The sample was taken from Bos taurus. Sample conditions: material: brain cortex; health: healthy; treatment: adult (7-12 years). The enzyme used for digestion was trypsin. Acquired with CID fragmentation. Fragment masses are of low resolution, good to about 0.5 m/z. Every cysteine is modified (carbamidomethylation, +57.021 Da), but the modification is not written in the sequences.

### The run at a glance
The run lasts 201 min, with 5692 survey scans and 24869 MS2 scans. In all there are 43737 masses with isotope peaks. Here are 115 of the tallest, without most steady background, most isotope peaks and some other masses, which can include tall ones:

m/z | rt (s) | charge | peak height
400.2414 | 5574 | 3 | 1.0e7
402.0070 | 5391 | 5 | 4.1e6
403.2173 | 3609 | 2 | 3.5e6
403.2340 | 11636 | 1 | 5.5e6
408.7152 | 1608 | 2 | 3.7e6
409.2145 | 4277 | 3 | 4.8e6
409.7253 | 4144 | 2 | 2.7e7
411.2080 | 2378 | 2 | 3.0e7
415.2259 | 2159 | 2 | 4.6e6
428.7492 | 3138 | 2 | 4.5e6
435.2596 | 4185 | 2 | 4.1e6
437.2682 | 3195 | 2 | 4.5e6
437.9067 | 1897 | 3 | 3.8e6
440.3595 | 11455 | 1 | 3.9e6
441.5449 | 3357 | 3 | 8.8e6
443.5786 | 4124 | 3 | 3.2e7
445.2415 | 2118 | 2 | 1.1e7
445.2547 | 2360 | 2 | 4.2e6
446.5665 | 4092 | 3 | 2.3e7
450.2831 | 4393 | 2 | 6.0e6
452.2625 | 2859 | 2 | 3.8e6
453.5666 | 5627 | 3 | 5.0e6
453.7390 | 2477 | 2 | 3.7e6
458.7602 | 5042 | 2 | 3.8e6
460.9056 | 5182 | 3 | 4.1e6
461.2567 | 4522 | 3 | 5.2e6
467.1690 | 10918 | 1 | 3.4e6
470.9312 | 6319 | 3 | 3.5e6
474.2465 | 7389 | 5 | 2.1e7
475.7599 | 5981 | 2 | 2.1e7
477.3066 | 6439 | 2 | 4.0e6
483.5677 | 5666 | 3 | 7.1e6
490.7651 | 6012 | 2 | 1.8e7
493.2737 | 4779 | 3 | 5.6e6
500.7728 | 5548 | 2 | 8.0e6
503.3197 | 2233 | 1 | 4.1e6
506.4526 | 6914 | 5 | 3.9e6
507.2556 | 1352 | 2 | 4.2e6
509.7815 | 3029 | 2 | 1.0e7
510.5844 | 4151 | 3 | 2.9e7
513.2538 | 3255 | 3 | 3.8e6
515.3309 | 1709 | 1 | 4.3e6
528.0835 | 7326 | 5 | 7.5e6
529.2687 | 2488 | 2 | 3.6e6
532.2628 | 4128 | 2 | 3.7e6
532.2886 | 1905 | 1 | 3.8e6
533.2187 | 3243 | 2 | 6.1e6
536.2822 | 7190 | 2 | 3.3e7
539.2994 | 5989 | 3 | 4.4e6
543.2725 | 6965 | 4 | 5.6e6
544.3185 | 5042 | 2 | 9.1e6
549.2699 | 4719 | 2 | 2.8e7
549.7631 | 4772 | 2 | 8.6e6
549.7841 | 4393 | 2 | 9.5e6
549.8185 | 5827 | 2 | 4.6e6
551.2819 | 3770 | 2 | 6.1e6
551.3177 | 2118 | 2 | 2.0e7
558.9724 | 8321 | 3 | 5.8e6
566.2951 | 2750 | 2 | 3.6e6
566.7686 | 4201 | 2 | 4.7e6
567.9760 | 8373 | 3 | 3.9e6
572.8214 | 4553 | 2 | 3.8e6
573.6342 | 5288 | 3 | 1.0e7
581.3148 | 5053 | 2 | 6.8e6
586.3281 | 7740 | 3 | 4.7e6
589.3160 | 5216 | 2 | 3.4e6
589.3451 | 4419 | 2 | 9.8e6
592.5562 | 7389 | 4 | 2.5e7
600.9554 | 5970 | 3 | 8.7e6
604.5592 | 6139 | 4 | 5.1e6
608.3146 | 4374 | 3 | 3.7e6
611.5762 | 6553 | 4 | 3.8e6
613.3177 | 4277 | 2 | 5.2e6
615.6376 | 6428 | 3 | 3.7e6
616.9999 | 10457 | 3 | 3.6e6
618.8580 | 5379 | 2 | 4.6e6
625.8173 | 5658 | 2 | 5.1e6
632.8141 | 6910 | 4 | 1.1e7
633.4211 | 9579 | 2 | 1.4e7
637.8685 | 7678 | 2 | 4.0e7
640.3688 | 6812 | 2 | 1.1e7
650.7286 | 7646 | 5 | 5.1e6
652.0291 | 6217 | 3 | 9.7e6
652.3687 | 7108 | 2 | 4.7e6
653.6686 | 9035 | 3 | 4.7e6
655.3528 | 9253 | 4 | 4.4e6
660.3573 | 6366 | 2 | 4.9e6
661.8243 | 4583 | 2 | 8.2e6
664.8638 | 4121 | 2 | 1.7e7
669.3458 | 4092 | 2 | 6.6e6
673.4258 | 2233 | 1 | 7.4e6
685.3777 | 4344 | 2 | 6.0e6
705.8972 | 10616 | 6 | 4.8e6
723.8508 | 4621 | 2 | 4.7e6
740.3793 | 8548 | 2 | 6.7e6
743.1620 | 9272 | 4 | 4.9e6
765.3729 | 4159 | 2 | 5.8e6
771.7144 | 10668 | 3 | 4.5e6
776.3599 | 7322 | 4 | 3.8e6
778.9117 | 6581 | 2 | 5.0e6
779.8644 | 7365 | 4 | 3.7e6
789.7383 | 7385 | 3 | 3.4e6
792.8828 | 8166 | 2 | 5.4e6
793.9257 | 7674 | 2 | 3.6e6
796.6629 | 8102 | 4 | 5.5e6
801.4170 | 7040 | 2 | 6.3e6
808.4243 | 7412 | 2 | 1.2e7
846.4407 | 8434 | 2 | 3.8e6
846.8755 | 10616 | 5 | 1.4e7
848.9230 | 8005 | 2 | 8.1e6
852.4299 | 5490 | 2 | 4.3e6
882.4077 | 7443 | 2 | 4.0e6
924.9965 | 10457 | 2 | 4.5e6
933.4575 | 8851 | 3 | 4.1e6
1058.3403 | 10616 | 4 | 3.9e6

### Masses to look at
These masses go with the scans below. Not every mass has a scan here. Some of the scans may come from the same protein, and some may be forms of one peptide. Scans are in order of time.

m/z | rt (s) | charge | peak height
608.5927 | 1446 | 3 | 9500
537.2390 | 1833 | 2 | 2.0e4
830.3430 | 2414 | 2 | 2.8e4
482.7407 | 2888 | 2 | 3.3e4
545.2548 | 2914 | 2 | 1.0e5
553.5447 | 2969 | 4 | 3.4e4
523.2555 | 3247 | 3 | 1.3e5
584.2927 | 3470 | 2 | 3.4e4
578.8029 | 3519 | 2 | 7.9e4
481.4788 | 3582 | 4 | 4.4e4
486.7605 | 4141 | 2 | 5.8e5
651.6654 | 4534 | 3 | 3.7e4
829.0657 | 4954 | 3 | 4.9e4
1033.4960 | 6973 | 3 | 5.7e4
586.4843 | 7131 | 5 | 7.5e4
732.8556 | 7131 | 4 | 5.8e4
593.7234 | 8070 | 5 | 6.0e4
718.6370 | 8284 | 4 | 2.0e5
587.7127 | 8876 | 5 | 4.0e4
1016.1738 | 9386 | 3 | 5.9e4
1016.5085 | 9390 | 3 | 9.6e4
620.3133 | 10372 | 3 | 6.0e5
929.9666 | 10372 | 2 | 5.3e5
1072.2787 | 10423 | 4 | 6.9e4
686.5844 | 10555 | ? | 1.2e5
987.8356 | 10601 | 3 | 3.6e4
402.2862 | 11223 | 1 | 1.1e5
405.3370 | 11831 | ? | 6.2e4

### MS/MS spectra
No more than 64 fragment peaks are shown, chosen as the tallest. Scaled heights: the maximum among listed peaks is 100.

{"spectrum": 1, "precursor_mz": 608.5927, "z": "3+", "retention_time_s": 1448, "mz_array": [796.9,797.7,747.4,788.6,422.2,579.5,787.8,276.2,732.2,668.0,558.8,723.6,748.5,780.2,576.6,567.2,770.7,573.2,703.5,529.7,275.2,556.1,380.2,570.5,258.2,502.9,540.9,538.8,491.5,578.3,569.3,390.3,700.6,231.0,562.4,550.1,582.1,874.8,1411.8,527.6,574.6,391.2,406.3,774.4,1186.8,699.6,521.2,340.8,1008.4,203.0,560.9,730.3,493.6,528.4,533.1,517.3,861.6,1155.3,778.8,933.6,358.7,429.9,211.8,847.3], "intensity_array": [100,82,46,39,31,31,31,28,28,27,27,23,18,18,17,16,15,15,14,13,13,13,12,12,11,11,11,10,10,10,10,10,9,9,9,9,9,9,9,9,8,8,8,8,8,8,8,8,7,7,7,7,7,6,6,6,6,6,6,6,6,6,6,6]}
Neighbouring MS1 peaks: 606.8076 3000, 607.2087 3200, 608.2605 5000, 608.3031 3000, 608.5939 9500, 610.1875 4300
Explained peaks:
b(2) 231.0
y(3)-NH3 258.2
y(3) 275.2
y(4) 390.3
y(9)-H2O²⁺ 429.9
b(5)-H2O 528.4
b(10)-H2O²⁺ 529.7
b(10)²⁺ 538.8
b(11)²⁺ or y(12)-NH3²⁺ 567.2
y(14)²⁺ 668.0
y(15)-H2O²⁺ 723.6
y(8)-NH3 730.3
y(15)²⁺ 732.2
y(8) 747.4
y(8) isotope 748.5
y(16)-H2O²⁺ 787.8
y(16)²⁺ 796.9
y(17)²⁺ 861.6
y(10) 933.6
What it could be:
1. TEEEGKTDGEGNADDGAK isolated at M+1: secure, 99%

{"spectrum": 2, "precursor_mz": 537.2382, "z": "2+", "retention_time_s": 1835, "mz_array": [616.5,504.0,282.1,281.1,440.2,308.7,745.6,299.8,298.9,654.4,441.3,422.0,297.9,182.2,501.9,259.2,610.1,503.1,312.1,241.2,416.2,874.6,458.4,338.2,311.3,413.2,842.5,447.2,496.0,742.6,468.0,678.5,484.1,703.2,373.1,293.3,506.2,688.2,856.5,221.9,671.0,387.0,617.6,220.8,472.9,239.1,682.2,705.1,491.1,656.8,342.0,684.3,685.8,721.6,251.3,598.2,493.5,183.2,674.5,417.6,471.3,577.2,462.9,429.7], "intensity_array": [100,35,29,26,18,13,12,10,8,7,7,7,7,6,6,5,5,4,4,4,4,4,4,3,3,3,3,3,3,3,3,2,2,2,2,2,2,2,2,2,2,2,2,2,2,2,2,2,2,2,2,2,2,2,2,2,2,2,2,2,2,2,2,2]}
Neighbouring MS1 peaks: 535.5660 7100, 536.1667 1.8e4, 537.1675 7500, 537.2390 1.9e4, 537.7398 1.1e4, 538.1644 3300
Explained peaks:
b(2)-H2O 182.2
y(5)-H2O²⁺ 299.8
y(5)²⁺ 308.7
b(3)-H2O 311.3
b(4)-H2O 440.2
b(4) 458.4
y(5) 616.5
y(5) isotope 617.6
y(6) 745.6
y(7)-H2O 856.5
y(7) 874.6
What it could be:
1. QAEEPPCSR: secure, 99%

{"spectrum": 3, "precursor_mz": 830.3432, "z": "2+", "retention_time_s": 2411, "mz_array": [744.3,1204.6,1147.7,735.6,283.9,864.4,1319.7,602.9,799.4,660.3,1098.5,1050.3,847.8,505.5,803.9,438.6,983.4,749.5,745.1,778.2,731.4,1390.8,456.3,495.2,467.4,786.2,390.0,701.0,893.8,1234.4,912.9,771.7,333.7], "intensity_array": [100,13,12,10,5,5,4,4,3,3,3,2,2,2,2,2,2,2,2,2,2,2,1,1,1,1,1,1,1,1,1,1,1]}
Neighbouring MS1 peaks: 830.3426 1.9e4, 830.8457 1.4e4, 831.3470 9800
Explained peaks:
y(5) 505.5
y(12)²⁺ 602.9
y(13)²⁺ 660.3
y(15)-H2O²⁺ 735.6
y(15)²⁺ 744.3
y(7) 749.5
y(8) 864.4
y(11) 1147.7
y(12) 1204.6
y(13) 1319.7
What it could be:
1. ATPADGPGEDEDDGASR: secure, 99%

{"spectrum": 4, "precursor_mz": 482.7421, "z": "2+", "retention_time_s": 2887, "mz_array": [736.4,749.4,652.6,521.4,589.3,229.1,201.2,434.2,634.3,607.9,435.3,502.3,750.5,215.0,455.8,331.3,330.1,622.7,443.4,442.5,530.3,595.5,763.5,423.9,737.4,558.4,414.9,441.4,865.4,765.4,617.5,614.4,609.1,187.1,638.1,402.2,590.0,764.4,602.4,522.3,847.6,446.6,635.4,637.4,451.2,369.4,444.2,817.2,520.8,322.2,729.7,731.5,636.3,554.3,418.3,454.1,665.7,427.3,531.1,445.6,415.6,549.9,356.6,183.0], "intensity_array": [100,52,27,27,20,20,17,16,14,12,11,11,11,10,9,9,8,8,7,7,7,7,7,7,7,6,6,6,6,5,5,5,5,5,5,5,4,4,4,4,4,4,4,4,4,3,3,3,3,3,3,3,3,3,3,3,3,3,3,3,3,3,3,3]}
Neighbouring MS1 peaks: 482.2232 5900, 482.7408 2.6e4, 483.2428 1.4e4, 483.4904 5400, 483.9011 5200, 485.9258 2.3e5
Explained peaks:
a(2) 201.2
b(2) 229.1
y(3) 331.3
y(4)-H2O 427.3
y(5) 502.3
y(6) 589.3
b(6) 634.3
b(6) isotope 635.4
y(7) 736.4
y(7) isotope 737.4
y(8) 865.4
What it could be:
1. VEFSGNPSK: secure, 99%

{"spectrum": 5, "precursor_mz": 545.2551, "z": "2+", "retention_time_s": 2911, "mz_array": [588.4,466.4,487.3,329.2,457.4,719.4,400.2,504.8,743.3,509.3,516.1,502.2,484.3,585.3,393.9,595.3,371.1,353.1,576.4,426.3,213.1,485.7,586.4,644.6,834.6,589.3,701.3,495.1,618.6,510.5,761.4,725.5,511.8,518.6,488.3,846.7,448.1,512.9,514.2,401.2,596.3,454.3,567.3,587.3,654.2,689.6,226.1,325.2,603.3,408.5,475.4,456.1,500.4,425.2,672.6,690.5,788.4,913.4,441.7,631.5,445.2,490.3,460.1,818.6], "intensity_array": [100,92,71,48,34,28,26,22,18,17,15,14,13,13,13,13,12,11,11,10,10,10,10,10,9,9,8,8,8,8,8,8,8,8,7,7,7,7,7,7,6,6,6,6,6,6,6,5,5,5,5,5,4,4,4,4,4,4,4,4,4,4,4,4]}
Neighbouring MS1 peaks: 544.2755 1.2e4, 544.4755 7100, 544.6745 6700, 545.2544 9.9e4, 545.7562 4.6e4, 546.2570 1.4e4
Explained peaks:
y(3) 329.2
b(4)-H2O 353.1
b(4) 371.1
y(4) 400.2
y(4) isotope 401.2
y(9)-H2O²⁺ 457.4
y(9)²⁺ 466.4
b(5)-H2O 484.3
y(5) 487.3
y(5) isotope 488.3
b(5) 502.2
b(6)-H2O 585.3
y(6) 588.4
y(6) isotope 589.3
b(6) 603.3
y(7) 719.4
b(8)-H2O 743.3
b(8) 761.4
y(9)-H2O 913.4
What it could be:
1. TGPDMTSAPGR: secure, 99%

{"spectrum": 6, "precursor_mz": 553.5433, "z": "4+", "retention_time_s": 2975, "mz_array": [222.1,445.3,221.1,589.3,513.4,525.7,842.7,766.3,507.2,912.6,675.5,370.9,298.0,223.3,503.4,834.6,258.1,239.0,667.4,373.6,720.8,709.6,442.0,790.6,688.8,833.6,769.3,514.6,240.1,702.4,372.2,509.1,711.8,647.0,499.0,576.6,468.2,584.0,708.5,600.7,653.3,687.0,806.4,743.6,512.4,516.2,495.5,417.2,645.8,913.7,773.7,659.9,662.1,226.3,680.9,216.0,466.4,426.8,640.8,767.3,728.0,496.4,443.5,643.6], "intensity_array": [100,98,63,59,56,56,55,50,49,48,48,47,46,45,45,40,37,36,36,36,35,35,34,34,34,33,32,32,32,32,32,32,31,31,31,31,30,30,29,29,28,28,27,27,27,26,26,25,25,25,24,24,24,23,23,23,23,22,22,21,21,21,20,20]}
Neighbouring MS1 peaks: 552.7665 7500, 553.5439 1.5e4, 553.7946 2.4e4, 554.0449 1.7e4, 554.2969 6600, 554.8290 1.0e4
Explained peaks:
b(2) 216.0
y(4) 445.3
b(11)²⁺ 589.3
b(12)²⁺ 647.0
y(6) 675.5
b(13)²⁺ 711.8
b(14)²⁺ 769.3
y(7) 790.6
b(15)²⁺ 833.6
y(15)²⁺ 842.7
b(17)²⁺ 912.6
What it could be:
1. SKSPKPVKPVEDEDETGLQK: secure, 99%

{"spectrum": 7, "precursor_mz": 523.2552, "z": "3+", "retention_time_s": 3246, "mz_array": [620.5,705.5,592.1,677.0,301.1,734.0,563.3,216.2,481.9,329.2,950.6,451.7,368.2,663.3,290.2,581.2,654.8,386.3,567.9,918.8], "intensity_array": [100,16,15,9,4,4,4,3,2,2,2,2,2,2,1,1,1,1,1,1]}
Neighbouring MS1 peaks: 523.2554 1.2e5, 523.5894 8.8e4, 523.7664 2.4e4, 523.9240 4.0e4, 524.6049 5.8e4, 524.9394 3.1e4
Explained peaks:
b(3) 216.2
y(9)²⁺ 481.9
y(10)²⁺ 563.3
y(11)²⁺ 592.1
y(12)²⁺ 620.5
y(13)²⁺ 677.0
y(14)²⁺ 705.5
y(15)²⁺ 734.0
What it could be:
1. TGGIGGYSAAGTREDR: secure, 99%

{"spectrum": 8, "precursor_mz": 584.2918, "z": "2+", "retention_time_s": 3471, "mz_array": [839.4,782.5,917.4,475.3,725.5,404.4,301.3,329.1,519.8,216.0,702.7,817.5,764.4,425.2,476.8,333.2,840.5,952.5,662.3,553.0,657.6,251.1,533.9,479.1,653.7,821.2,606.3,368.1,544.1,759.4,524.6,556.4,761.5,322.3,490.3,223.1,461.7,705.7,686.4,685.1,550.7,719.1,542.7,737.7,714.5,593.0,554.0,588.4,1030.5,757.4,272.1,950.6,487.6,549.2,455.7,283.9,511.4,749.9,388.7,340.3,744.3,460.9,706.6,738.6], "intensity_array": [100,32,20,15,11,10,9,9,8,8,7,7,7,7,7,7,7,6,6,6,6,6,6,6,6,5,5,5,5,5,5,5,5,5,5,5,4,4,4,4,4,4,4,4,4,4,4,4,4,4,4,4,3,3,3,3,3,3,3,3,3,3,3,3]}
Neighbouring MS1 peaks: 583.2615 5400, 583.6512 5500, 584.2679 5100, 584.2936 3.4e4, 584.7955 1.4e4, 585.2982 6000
Explained peaks:
b(3) 216.0
a(4) 301.3
b(4) 329.1
y(3) 333.2
b(5)-H2O 368.1
y(4) 404.4
b(6)-H2O 425.2
y(5) 475.3
b(7)-H2O 588.4
b(7) 606.3
y(7) 725.5
y(8) 782.5
b(10)-H2O 817.5
y(9) 839.4
y(9) isotope 840.5
y(10) 952.5
What it could be:
1. TGGIGGYSAAGTR: secure, 99%

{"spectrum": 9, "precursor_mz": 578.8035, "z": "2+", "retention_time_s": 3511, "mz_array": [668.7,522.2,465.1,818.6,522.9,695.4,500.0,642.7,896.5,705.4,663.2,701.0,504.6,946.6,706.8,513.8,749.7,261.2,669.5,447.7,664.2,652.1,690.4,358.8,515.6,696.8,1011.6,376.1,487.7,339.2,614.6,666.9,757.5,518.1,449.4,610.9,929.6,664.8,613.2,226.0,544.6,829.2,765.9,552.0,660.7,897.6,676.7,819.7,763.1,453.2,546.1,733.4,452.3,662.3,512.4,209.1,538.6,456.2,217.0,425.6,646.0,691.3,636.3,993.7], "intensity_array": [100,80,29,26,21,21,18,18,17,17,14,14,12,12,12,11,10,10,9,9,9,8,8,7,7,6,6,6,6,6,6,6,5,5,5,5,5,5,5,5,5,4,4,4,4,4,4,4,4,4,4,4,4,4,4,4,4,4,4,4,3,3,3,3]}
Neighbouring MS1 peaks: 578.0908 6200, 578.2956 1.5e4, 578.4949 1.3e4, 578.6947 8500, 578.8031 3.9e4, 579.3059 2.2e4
Explained peaks:
y(2) 261.2
b(3) 339.2
b(4) 452.3
y(8)-H2O²⁺ 465.1
y(9)²⁺ 522.2
y(6) 705.4
y(7) 818.6
y(7) isotope 819.7
b(8) 896.5
b(8) isotope 897.6
y(8)-NH3 929.6
y(8) 946.6
b(9)-NH3 993.7
What it could be:
1. LPQLNSQDNK: secure, 99%

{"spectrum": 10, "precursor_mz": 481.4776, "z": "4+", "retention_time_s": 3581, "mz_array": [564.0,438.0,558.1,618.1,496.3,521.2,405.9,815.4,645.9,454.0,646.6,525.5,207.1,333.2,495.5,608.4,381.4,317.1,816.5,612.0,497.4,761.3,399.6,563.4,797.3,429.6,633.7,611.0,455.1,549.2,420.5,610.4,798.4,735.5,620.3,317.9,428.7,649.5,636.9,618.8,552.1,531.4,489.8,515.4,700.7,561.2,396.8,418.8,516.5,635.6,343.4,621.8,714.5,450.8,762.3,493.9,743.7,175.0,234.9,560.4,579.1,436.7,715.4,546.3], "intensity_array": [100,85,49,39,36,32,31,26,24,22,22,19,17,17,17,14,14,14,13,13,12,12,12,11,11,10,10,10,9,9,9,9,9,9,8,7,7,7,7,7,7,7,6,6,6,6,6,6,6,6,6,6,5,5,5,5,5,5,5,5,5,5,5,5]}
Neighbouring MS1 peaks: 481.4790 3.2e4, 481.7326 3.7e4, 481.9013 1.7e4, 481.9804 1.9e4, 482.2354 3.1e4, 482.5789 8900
Explained peaks:
y(1) 175.0
a(2) 207.1
y(3) 333.2
y(7)²⁺ 381.4
y(8)²⁺ 438.0
y(9)²⁺ 495.5
y(4) 496.3
y(4) isotope 497.4
y(13)³⁺ 521.2
b(8)²⁺ 525.5
y(10)²⁺ 564.0
b(10)²⁺ 610.4
y(15)³⁺ 618.1
y(7) 761.3
y(7) isotope 762.3
b(6) 797.3
What it could be:
1. AYQDRYHDLGAHYSAR: secure, 99%

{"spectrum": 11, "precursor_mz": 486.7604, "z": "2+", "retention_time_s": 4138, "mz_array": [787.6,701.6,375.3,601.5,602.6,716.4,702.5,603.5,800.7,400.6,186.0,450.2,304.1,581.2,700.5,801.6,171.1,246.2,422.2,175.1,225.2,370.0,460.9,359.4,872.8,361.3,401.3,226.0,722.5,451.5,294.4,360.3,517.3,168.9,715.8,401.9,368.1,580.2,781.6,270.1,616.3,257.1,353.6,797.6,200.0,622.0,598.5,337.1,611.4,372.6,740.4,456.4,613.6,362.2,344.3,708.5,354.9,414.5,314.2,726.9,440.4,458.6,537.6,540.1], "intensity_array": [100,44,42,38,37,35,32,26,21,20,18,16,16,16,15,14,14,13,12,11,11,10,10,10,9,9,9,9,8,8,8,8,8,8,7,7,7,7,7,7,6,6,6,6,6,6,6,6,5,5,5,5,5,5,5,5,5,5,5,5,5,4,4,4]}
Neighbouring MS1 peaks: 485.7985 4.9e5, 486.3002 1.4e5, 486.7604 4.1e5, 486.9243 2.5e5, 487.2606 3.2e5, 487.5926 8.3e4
Explained peaks:
y(1) 175.1
b(2) 186.0
b(3) 257.1
y(2) 304.1
y(3) 375.3
b(6)-NH3 581.2
b(6) 598.5
y(5) 601.5
y(6) 716.4
y(7) 787.6
What it could be:
1. GQADLLAER: secure, 99%

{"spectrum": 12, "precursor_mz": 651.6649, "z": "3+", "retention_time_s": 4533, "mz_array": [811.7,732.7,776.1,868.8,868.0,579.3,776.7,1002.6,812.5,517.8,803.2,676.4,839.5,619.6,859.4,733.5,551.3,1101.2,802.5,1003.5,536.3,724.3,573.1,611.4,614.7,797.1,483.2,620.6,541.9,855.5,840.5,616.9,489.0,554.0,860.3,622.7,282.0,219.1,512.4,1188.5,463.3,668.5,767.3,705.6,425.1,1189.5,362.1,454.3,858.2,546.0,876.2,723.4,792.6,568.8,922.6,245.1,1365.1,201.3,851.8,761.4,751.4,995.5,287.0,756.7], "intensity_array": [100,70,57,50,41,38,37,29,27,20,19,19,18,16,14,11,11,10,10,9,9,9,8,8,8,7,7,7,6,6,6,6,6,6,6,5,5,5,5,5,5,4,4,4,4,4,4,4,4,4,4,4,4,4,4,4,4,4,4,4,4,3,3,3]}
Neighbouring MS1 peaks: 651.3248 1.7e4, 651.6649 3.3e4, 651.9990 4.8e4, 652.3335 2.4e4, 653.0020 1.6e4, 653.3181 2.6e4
Explained peaks:
b(2) 219.1
y(5)²⁺ 245.1
y(14)³⁺ 517.8
y(16)³⁺ 579.3
y(11)²⁺ 619.6
b(12)²⁺ 676.4
y(13)²⁺ or b(13)²⁺ 732.7
y(14)²⁺ 776.1
y(15)-H2O²⁺ 802.5
y(15)²⁺ 811.7
y(8) 855.5
y(16)²⁺ 868.0
What it could be:
1. AFLASPEHMNRPINGNGK: probable, 90%

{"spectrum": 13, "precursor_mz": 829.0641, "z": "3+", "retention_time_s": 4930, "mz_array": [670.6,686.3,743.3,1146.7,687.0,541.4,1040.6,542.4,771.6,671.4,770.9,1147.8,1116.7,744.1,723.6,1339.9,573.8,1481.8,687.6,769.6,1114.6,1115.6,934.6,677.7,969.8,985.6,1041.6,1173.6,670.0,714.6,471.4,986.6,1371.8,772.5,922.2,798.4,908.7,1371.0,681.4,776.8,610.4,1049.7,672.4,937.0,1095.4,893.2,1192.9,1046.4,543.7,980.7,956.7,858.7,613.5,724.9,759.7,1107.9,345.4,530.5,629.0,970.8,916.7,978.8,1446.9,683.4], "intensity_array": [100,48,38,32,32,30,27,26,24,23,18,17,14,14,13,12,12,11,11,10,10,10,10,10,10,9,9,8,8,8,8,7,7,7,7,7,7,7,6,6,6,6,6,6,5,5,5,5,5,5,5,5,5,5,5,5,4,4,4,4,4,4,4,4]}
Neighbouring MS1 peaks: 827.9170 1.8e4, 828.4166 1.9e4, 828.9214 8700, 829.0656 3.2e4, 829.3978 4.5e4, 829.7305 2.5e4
Explained peaks:
y(4) 471.4
y(5) 542.4
y(11)²⁺ 573.8
y(6) 613.5
y(7) or b(12)²⁺ 670.6
y(14)-H2O²⁺ 714.6
b(6)-H2O or y(14)²⁺ 723.6
y(8) 771.6
y(8) isotope 772.5
b(14)²⁺ 776.8
b(16)²⁺ 908.7
y(9)-H2O 916.7
y(9) 934.6
b(17)²⁺ 937.0
b(9) 1040.6
b(9) isotope 1041.6
y(10) 1049.7
b(21)²⁺ 1107.9
y(11) 1146.7
y(11) isotope 1147.8
b(12) 1339.9
What it could be:
1. FPDQRPEVAPSDPDYTGAAAQPR: secure, 99%

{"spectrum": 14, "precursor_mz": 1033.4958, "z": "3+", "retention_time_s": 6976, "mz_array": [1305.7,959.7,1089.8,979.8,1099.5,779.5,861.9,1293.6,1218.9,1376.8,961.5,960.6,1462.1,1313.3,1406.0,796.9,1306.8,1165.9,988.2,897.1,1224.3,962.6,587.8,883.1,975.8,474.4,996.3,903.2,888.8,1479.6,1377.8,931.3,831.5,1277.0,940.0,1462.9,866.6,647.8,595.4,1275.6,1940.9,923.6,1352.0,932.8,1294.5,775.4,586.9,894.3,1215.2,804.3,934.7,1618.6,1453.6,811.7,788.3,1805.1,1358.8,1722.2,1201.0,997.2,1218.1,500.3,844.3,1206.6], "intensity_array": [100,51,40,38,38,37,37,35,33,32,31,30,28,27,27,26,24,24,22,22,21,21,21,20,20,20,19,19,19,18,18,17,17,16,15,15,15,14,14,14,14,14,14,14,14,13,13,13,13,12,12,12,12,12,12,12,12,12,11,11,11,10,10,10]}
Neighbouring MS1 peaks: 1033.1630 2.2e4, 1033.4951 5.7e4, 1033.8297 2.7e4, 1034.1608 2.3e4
Explained peaks:
y(4) 474.4
y(5) 587.8
b(12)²⁺ 647.8
b(7) 779.5
y(7) 831.5
b(16)²⁺ 861.9
b(8) 866.6
b(17)²⁺ 897.1
y(16)²⁺ 903.2
y(17)²⁺ 959.7
b(9) 979.8
b(19)-H2O²⁺ 996.3
y(9) 1089.8
y(10) 1218.9
y(22)²⁺ 1224.3
b(12) 1293.6
b(12) isotope 1294.5
y(11) 1305.7
y(11) isotope 1306.8
y(12)-H2O 1358.8
y(12) 1376.8
y(12) isotope 1377.8
b(26)²⁺ 1406.0
b(16) 1722.2
What it could be:
1. IAESHLQSISNLGENQASEEEDELGELR isolated at M+1: probable, 90%

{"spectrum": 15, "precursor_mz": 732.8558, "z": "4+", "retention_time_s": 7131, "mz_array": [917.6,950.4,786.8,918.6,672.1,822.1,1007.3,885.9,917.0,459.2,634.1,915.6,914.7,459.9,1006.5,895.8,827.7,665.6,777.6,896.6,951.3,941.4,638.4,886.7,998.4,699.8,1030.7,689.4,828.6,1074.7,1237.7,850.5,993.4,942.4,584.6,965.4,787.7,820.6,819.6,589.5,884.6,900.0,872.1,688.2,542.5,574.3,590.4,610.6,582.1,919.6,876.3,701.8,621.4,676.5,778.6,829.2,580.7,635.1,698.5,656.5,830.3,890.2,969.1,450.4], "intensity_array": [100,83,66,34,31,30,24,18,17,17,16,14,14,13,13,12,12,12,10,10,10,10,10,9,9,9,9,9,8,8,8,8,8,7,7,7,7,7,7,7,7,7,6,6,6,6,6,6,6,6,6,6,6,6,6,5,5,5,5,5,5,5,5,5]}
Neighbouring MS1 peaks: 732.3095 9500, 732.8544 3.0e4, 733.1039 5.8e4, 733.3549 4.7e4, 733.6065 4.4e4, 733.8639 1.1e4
Explained peaks:
y(7)²⁺ 459.2
y(4) 574.3
b(10)²⁺ 638.4
y(5) 689.4
b(13)-H2O²⁺ 777.6
b(13)²⁺ 786.8
b(14)²⁺ 822.1
y(14)²⁺ 827.7
b(15)²⁺ 885.9
y(22)³⁺ 895.8
y(7) 917.6
y(7) isotope 918.6
b(16)²⁺ 950.4
b(17)²⁺ 1006.5
y(8) 1030.7
What it could be:
1. DQHDTFFLRDPAQAQQLPMDYVHR: secure, 99%

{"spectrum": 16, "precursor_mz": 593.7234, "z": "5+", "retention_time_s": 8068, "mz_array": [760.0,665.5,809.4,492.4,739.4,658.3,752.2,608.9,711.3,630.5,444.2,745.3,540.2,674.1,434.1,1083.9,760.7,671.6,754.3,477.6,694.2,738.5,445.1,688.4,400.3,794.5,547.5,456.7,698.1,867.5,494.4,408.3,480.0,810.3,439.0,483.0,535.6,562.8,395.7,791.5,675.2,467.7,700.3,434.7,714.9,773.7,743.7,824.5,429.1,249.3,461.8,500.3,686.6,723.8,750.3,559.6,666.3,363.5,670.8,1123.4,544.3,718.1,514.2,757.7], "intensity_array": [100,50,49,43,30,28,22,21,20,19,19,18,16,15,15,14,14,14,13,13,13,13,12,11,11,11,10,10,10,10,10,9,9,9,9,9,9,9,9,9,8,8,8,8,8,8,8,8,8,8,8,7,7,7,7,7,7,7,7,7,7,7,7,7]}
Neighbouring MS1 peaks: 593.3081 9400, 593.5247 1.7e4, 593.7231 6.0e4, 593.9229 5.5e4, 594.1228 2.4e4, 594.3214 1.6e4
Explained peaks:
y(4) or y(14)³⁺ 540.2
b(11)²⁺ 674.1
b(13)²⁺ 752.2
y(13)²⁺ 760.0
y(14)²⁺ 809.4
What it could be:
1. QKHPDKELEQLVGIANYYALLHQQK isolated at M+1: uncertain, 40%

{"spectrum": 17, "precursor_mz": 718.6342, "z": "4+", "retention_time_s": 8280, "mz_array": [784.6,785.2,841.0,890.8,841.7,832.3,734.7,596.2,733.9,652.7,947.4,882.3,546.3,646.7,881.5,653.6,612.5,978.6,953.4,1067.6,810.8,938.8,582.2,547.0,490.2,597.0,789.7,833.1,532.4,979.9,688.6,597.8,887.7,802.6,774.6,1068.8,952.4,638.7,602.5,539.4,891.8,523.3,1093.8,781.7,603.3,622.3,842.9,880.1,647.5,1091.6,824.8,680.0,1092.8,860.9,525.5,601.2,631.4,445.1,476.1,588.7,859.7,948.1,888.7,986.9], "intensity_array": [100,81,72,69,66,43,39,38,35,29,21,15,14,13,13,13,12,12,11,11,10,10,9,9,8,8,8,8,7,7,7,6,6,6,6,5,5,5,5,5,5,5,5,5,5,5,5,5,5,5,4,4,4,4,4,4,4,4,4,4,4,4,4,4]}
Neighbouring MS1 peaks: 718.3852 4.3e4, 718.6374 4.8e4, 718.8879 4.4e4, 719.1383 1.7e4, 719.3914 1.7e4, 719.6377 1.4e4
Explained peaks:
b(10)²⁺ 546.3
b(11)²⁺ 596.2
y(11)²⁺ 612.5
y(5) 622.3
b(12)²⁺ 652.7
y(13)²⁺ 733.9
y(14)²⁺ 784.6
y(15)²⁺ 841.0
y(16)-H2O²⁺ 881.5
y(16)²⁺ 890.8
y(17)²⁺ 947.4
y(9)-H2O 952.4
y(9)-NH3 953.4
b(9) 978.6
y(10) 1067.6
b(10) 1091.6
What it could be:
1. GFFKKGDVVIVLTGWRPGSGFTNTMR isolated at M+1: outside chance, 30%

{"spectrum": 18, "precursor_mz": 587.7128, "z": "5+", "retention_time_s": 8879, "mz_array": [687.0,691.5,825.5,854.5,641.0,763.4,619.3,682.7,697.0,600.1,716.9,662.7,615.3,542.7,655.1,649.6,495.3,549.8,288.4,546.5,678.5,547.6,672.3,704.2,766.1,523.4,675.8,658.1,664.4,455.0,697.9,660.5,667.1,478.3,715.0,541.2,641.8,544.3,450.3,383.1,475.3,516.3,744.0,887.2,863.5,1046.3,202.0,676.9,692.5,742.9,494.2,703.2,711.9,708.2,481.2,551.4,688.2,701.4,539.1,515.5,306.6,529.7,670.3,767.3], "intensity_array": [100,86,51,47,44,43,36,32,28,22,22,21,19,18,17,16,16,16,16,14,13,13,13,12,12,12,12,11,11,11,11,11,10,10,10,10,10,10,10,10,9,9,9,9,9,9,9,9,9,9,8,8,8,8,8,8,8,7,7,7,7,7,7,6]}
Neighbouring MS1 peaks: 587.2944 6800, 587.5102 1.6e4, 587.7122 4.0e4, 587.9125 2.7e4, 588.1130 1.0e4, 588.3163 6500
Explained peaks:
y(5)²⁺ 306.6
y(4) 475.3
y(16)³⁺ or y(10)²⁺ 615.3
y(20)³⁺ 763.4
y(13)²⁺ 766.1
y(21)³⁺ 825.5
y(22)³⁺ 854.5
What it could be:
1. ATNSSWVVVFKALVTTHHLMVHGNER isolated at M+1: outside chance, 35%

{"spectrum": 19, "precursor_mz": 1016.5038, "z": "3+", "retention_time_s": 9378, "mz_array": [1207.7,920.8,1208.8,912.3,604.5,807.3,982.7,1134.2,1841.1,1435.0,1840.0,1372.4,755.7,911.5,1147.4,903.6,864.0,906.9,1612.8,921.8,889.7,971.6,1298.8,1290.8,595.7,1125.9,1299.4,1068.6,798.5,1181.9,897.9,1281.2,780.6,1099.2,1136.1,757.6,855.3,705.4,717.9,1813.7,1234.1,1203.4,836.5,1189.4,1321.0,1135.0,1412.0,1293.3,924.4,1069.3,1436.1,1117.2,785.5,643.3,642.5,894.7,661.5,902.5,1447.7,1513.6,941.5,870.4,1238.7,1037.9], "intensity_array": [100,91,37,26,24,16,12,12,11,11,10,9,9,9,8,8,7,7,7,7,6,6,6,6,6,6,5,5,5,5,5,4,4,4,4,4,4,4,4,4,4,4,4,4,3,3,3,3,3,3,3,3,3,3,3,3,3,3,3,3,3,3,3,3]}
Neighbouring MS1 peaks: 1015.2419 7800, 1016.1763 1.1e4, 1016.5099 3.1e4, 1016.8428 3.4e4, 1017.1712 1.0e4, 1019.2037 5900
Explained peaks:
y(10)²⁺ 604.5
b(5) 642.5
b(6) 755.7
b(13)²⁺ 757.6
y(6) 780.6
b(14)²⁺ 807.3
b(15)²⁺ 864.0
b(16)-H2O²⁺ 911.5
b(16)²⁺ 920.8
y(8) 982.7
b(20)²⁺ 1134.2
y(21)²⁺ 1203.4
y(10) 1207.7
y(10) isotope 1208.8
y(11) 1321.0
b(24)²⁺ 1372.4
y(12) 1435.0
y(12) isotope 1436.1
b(14) 1612.8
b(16) 1840.0
b(16) isotope 1841.1
What it could be:
1. HLDYLIQATNETNVNIPQMADTLFER isolated at M+1: outside chance, 25%
2. HLDYLIQATNETNVN(deam)IPQMADTLFER: outside chance, 20%
3. HLDYLIQATNETN(deam)VNIPQMADTLFER: outside chance, 15%
4. HLDYLIQATN(deam)ETNVNIPQMADTLFER: outside chance, 10%

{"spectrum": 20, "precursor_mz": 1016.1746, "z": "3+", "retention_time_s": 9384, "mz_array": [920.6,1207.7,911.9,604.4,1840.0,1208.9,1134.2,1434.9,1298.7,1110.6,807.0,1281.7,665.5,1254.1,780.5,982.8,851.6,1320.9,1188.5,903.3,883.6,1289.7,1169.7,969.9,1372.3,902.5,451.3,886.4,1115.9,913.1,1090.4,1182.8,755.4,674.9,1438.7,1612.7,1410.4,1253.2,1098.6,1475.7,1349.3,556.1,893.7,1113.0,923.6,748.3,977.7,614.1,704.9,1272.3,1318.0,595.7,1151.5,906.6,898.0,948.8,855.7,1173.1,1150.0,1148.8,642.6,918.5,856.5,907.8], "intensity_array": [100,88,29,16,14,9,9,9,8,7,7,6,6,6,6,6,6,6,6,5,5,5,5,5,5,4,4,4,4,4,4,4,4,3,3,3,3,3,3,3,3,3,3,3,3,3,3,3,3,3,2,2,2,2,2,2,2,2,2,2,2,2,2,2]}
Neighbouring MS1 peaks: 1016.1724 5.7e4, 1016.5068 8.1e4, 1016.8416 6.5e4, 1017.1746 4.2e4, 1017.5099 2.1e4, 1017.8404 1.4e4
Explained peaks:
y(3) 451.3
y(10)²⁺ 604.4
b(5) 642.6
y(5) 665.5
b(6) 755.4
y(6) 780.5
b(14)²⁺ 807.0
y(7) 851.6
b(7) 883.6
b(16)-H2O²⁺ 911.9
b(16)²⁺ 920.6
b(19)²⁺ 1098.6
y(9) 1110.6
b(20)²⁺ 1134.2
b(10) 1169.7
y(10) 1207.7
y(10) isotope 1208.9
y(11) 1320.9
b(24)²⁺ 1372.3
y(12) 1434.9
b(16) 1840.0
What it could be:
1. HLDYLIQATNETNVNIPQMADTLFER: secure, 99%

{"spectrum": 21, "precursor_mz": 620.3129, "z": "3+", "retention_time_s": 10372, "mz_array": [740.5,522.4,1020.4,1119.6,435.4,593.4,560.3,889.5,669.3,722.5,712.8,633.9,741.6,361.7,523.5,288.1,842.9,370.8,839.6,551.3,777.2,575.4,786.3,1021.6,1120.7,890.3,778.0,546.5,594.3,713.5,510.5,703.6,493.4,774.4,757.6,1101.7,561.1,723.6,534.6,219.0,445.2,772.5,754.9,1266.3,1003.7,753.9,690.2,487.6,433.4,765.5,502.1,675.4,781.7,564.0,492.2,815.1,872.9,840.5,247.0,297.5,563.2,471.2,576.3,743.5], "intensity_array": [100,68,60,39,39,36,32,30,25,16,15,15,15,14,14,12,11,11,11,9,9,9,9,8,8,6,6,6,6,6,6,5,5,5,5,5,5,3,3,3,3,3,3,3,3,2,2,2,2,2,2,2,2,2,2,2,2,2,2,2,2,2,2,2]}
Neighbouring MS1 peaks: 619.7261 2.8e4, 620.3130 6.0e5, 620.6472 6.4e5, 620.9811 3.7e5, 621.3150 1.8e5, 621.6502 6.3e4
Explained peaks:
y(2) 288.1
y(6)²⁺ 370.8
b(4) 433.4
y(3) 435.4
b(8)²⁺ 445.2
y(4) 522.4
y(4) isotope 523.5
b(10)-H2O²⁺ 551.3
b(10)²⁺ 560.3
y(5)-H2O 575.4
y(5) 593.4
y(5) isotope 594.3
b(11)²⁺ 633.9
b(12)²⁺ 669.3
b(6) 675.4
b(13)²⁺ 712.8
y(6)-H2O 722.5
y(6)-H2O isotope 723.6
y(6) 740.5
y(6) isotope 741.6
b(7) 774.4
b(14)²⁺ 786.3
y(7) 839.6
y(7) isotope 840.5
b(15)²⁺ 842.9
b(8) 889.5
b(8) isotope 890.3
b(9) 1020.4
b(9) isotope 1021.6
b(10)-H2O 1101.7
b(10) 1119.6
b(10) isotope 1120.7
What it could be:
1. FGVEQNVDMVFASFIR: secure, 99%

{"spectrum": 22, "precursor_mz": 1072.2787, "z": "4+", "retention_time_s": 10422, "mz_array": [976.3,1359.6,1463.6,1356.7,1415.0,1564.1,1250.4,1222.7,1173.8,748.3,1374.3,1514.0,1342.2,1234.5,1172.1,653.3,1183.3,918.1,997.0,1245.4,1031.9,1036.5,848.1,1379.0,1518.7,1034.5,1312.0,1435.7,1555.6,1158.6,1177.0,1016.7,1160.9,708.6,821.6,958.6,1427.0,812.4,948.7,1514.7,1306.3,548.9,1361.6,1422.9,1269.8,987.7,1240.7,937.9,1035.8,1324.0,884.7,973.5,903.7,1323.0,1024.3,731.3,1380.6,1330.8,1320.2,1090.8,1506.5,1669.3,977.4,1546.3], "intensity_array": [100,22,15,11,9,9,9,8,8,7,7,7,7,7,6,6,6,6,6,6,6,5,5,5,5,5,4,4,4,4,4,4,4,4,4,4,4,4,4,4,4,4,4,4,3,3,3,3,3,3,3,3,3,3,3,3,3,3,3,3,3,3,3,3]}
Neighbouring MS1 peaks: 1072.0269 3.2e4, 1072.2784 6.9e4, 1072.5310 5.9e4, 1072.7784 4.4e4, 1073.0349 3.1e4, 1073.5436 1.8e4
Explained peaks:
y(7)-NH3 731.3
y(7) 748.3
y(25)³⁺ 976.3
y(11) 1158.6
y(12)-H2O 1269.8
b(34)³⁺ 1356.7
b(11) 1359.6
y(24)²⁺ 1415.0
y(25)²⁺ 1463.6
y(26)²⁺ 1514.0
b(25)²⁺ or y(27)²⁺ 1564.1
What it could be:
1. DYWTYHGSFTTPPCEECIVWLLLKEPITVSSDQIAK isolated at M+2: probable, 90%

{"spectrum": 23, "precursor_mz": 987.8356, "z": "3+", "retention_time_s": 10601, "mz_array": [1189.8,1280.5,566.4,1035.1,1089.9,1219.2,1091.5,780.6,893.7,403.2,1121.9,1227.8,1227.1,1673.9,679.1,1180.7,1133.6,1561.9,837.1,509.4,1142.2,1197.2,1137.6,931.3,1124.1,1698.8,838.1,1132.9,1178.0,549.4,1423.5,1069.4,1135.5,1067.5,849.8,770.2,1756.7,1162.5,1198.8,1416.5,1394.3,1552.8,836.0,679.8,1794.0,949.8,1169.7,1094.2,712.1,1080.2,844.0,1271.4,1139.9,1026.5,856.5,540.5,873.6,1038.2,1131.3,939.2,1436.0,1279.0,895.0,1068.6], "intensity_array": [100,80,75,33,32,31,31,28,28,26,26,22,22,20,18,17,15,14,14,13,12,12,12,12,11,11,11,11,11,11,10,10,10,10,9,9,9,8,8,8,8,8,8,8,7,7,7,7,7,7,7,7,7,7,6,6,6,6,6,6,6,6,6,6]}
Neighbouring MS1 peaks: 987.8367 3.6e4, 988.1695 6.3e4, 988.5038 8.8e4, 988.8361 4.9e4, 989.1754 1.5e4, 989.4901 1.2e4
Explained peaks:
y(3) 403.2
b(4) 509.4
y(4)-NH3 549.4
y(4) 566.4
y(12)²⁺ 770.2
y(6) 780.6
b(7) or b(14)²⁺ 849.8
y(7) 893.7
y(15)-H2O²⁺ 939.2
b(17)²⁺ 1035.1
b(9) 1067.5
b(9) isotope 1068.6
b(18)²⁺ 1091.5
b(19)²⁺ 1142.2
y(19)-H2O²⁺ 1169.7
b(20)-H2O²⁺ 1189.8
b(20)²⁺ 1198.8
y(20)²⁺ 1227.1
b(21)-H2O²⁺ 1271.4
b(21)²⁺ 1280.5
b(23)²⁺ 1394.3
b(13)-H2O 1552.8
b(14) 1698.8
b(15)-H2O 1794.0
What it could be:
1. FTFIPDQAFDQLFQLQEITLYNNR: probable, 90%

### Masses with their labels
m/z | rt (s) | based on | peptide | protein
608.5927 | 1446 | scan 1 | TEEEGKTDGEGNADDGAK isolated at M+1 | SCN2B
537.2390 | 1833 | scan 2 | QAEEPPCSR | LANCL2
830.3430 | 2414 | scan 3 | ATPADGPGEDEDDGASR | SLC8A2
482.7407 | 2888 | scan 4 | VEFSGNPSK | SCN2B
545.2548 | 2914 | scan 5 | TGPDMTSAPGR | RPH3A
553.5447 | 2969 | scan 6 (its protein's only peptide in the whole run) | SKSPKPVKPVEDEDETGLQK | PCDH1 (rests on one peptide)
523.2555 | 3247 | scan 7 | TGGIGGYSAAGTREDR | RPH3A
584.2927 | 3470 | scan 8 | TGGIGGYSAAGTR | RPH3A
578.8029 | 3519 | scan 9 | LPQLNSQDNK | PHYHIPL
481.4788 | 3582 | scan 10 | AYQDRYHDLGAHYSAR | NDUFB10
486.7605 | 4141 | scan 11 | GQADLLAER | SV2B
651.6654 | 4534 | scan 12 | AFLASPEHMNRPINGNGK | GSTP1
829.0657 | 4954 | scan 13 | FPDQRPEVAPSDPDYTGAAAQPR | RPH3A
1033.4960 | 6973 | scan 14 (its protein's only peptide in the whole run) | IAESHLQSISNLGENQASEEEDELGELR isolated at M+1 | PPP1R1B (rests on one peptide)
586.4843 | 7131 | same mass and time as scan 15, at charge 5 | DQHDTFFLRDPAQAQQLPMDYVHR | FARSA
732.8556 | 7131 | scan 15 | DQHDTFFLRDPAQAQQLPMDYVHR | FARSA
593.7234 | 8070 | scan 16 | QKHPDKELEQLVGIANYYALLHQQK isolated at M+1 (only a guess) | SLC8A2, if the peptide is right
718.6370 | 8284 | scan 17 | GFFKKGDVVIVLTGWRPGSGFTNTMR isolated at M+1 (only a guess) | PKM, if the peptide is right
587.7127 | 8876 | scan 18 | ATNSSWVVVFKALVTTHHLMVHGNER isolated at M+1 (only a guess) | SNAP91, if the peptide is right
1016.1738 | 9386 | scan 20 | HLDYLIQATNETNVNIPQMADTLFER | SNAP91
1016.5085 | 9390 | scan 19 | HLDYLIQATNETNVNIPQMADTLFER isolated at M+1 (only a guess) | SNAP91, if the peptide is right
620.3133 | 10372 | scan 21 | FGVEQNVDMVFASFIR | PKM
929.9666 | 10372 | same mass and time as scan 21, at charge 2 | FGVEQNVDMVFASFIR | PKM
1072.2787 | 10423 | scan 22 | DYWTYHGSFTTPPCEECIVWLLLKEPITVSSDQIAK isolated at M+2 | CA3
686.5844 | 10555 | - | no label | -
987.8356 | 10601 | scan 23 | FTFIPDQAFDQLFQLQEITLYNNR | OMG
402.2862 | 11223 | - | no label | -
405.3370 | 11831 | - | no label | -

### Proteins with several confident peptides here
- Scans 1 and 4: 2 peptides of Sodium channel regulatory subunit beta-2 (SCN2B, E1B757). These scans cover residues 99-107 and 198-215 of its 215 residues.
- Scans 5, 7, 8 and 13: 4 peptides of Rabphilin-3A (RPH3A, Q06846). These scans cover residues 219-229, 315-337 and 341-356 of its 704 residues.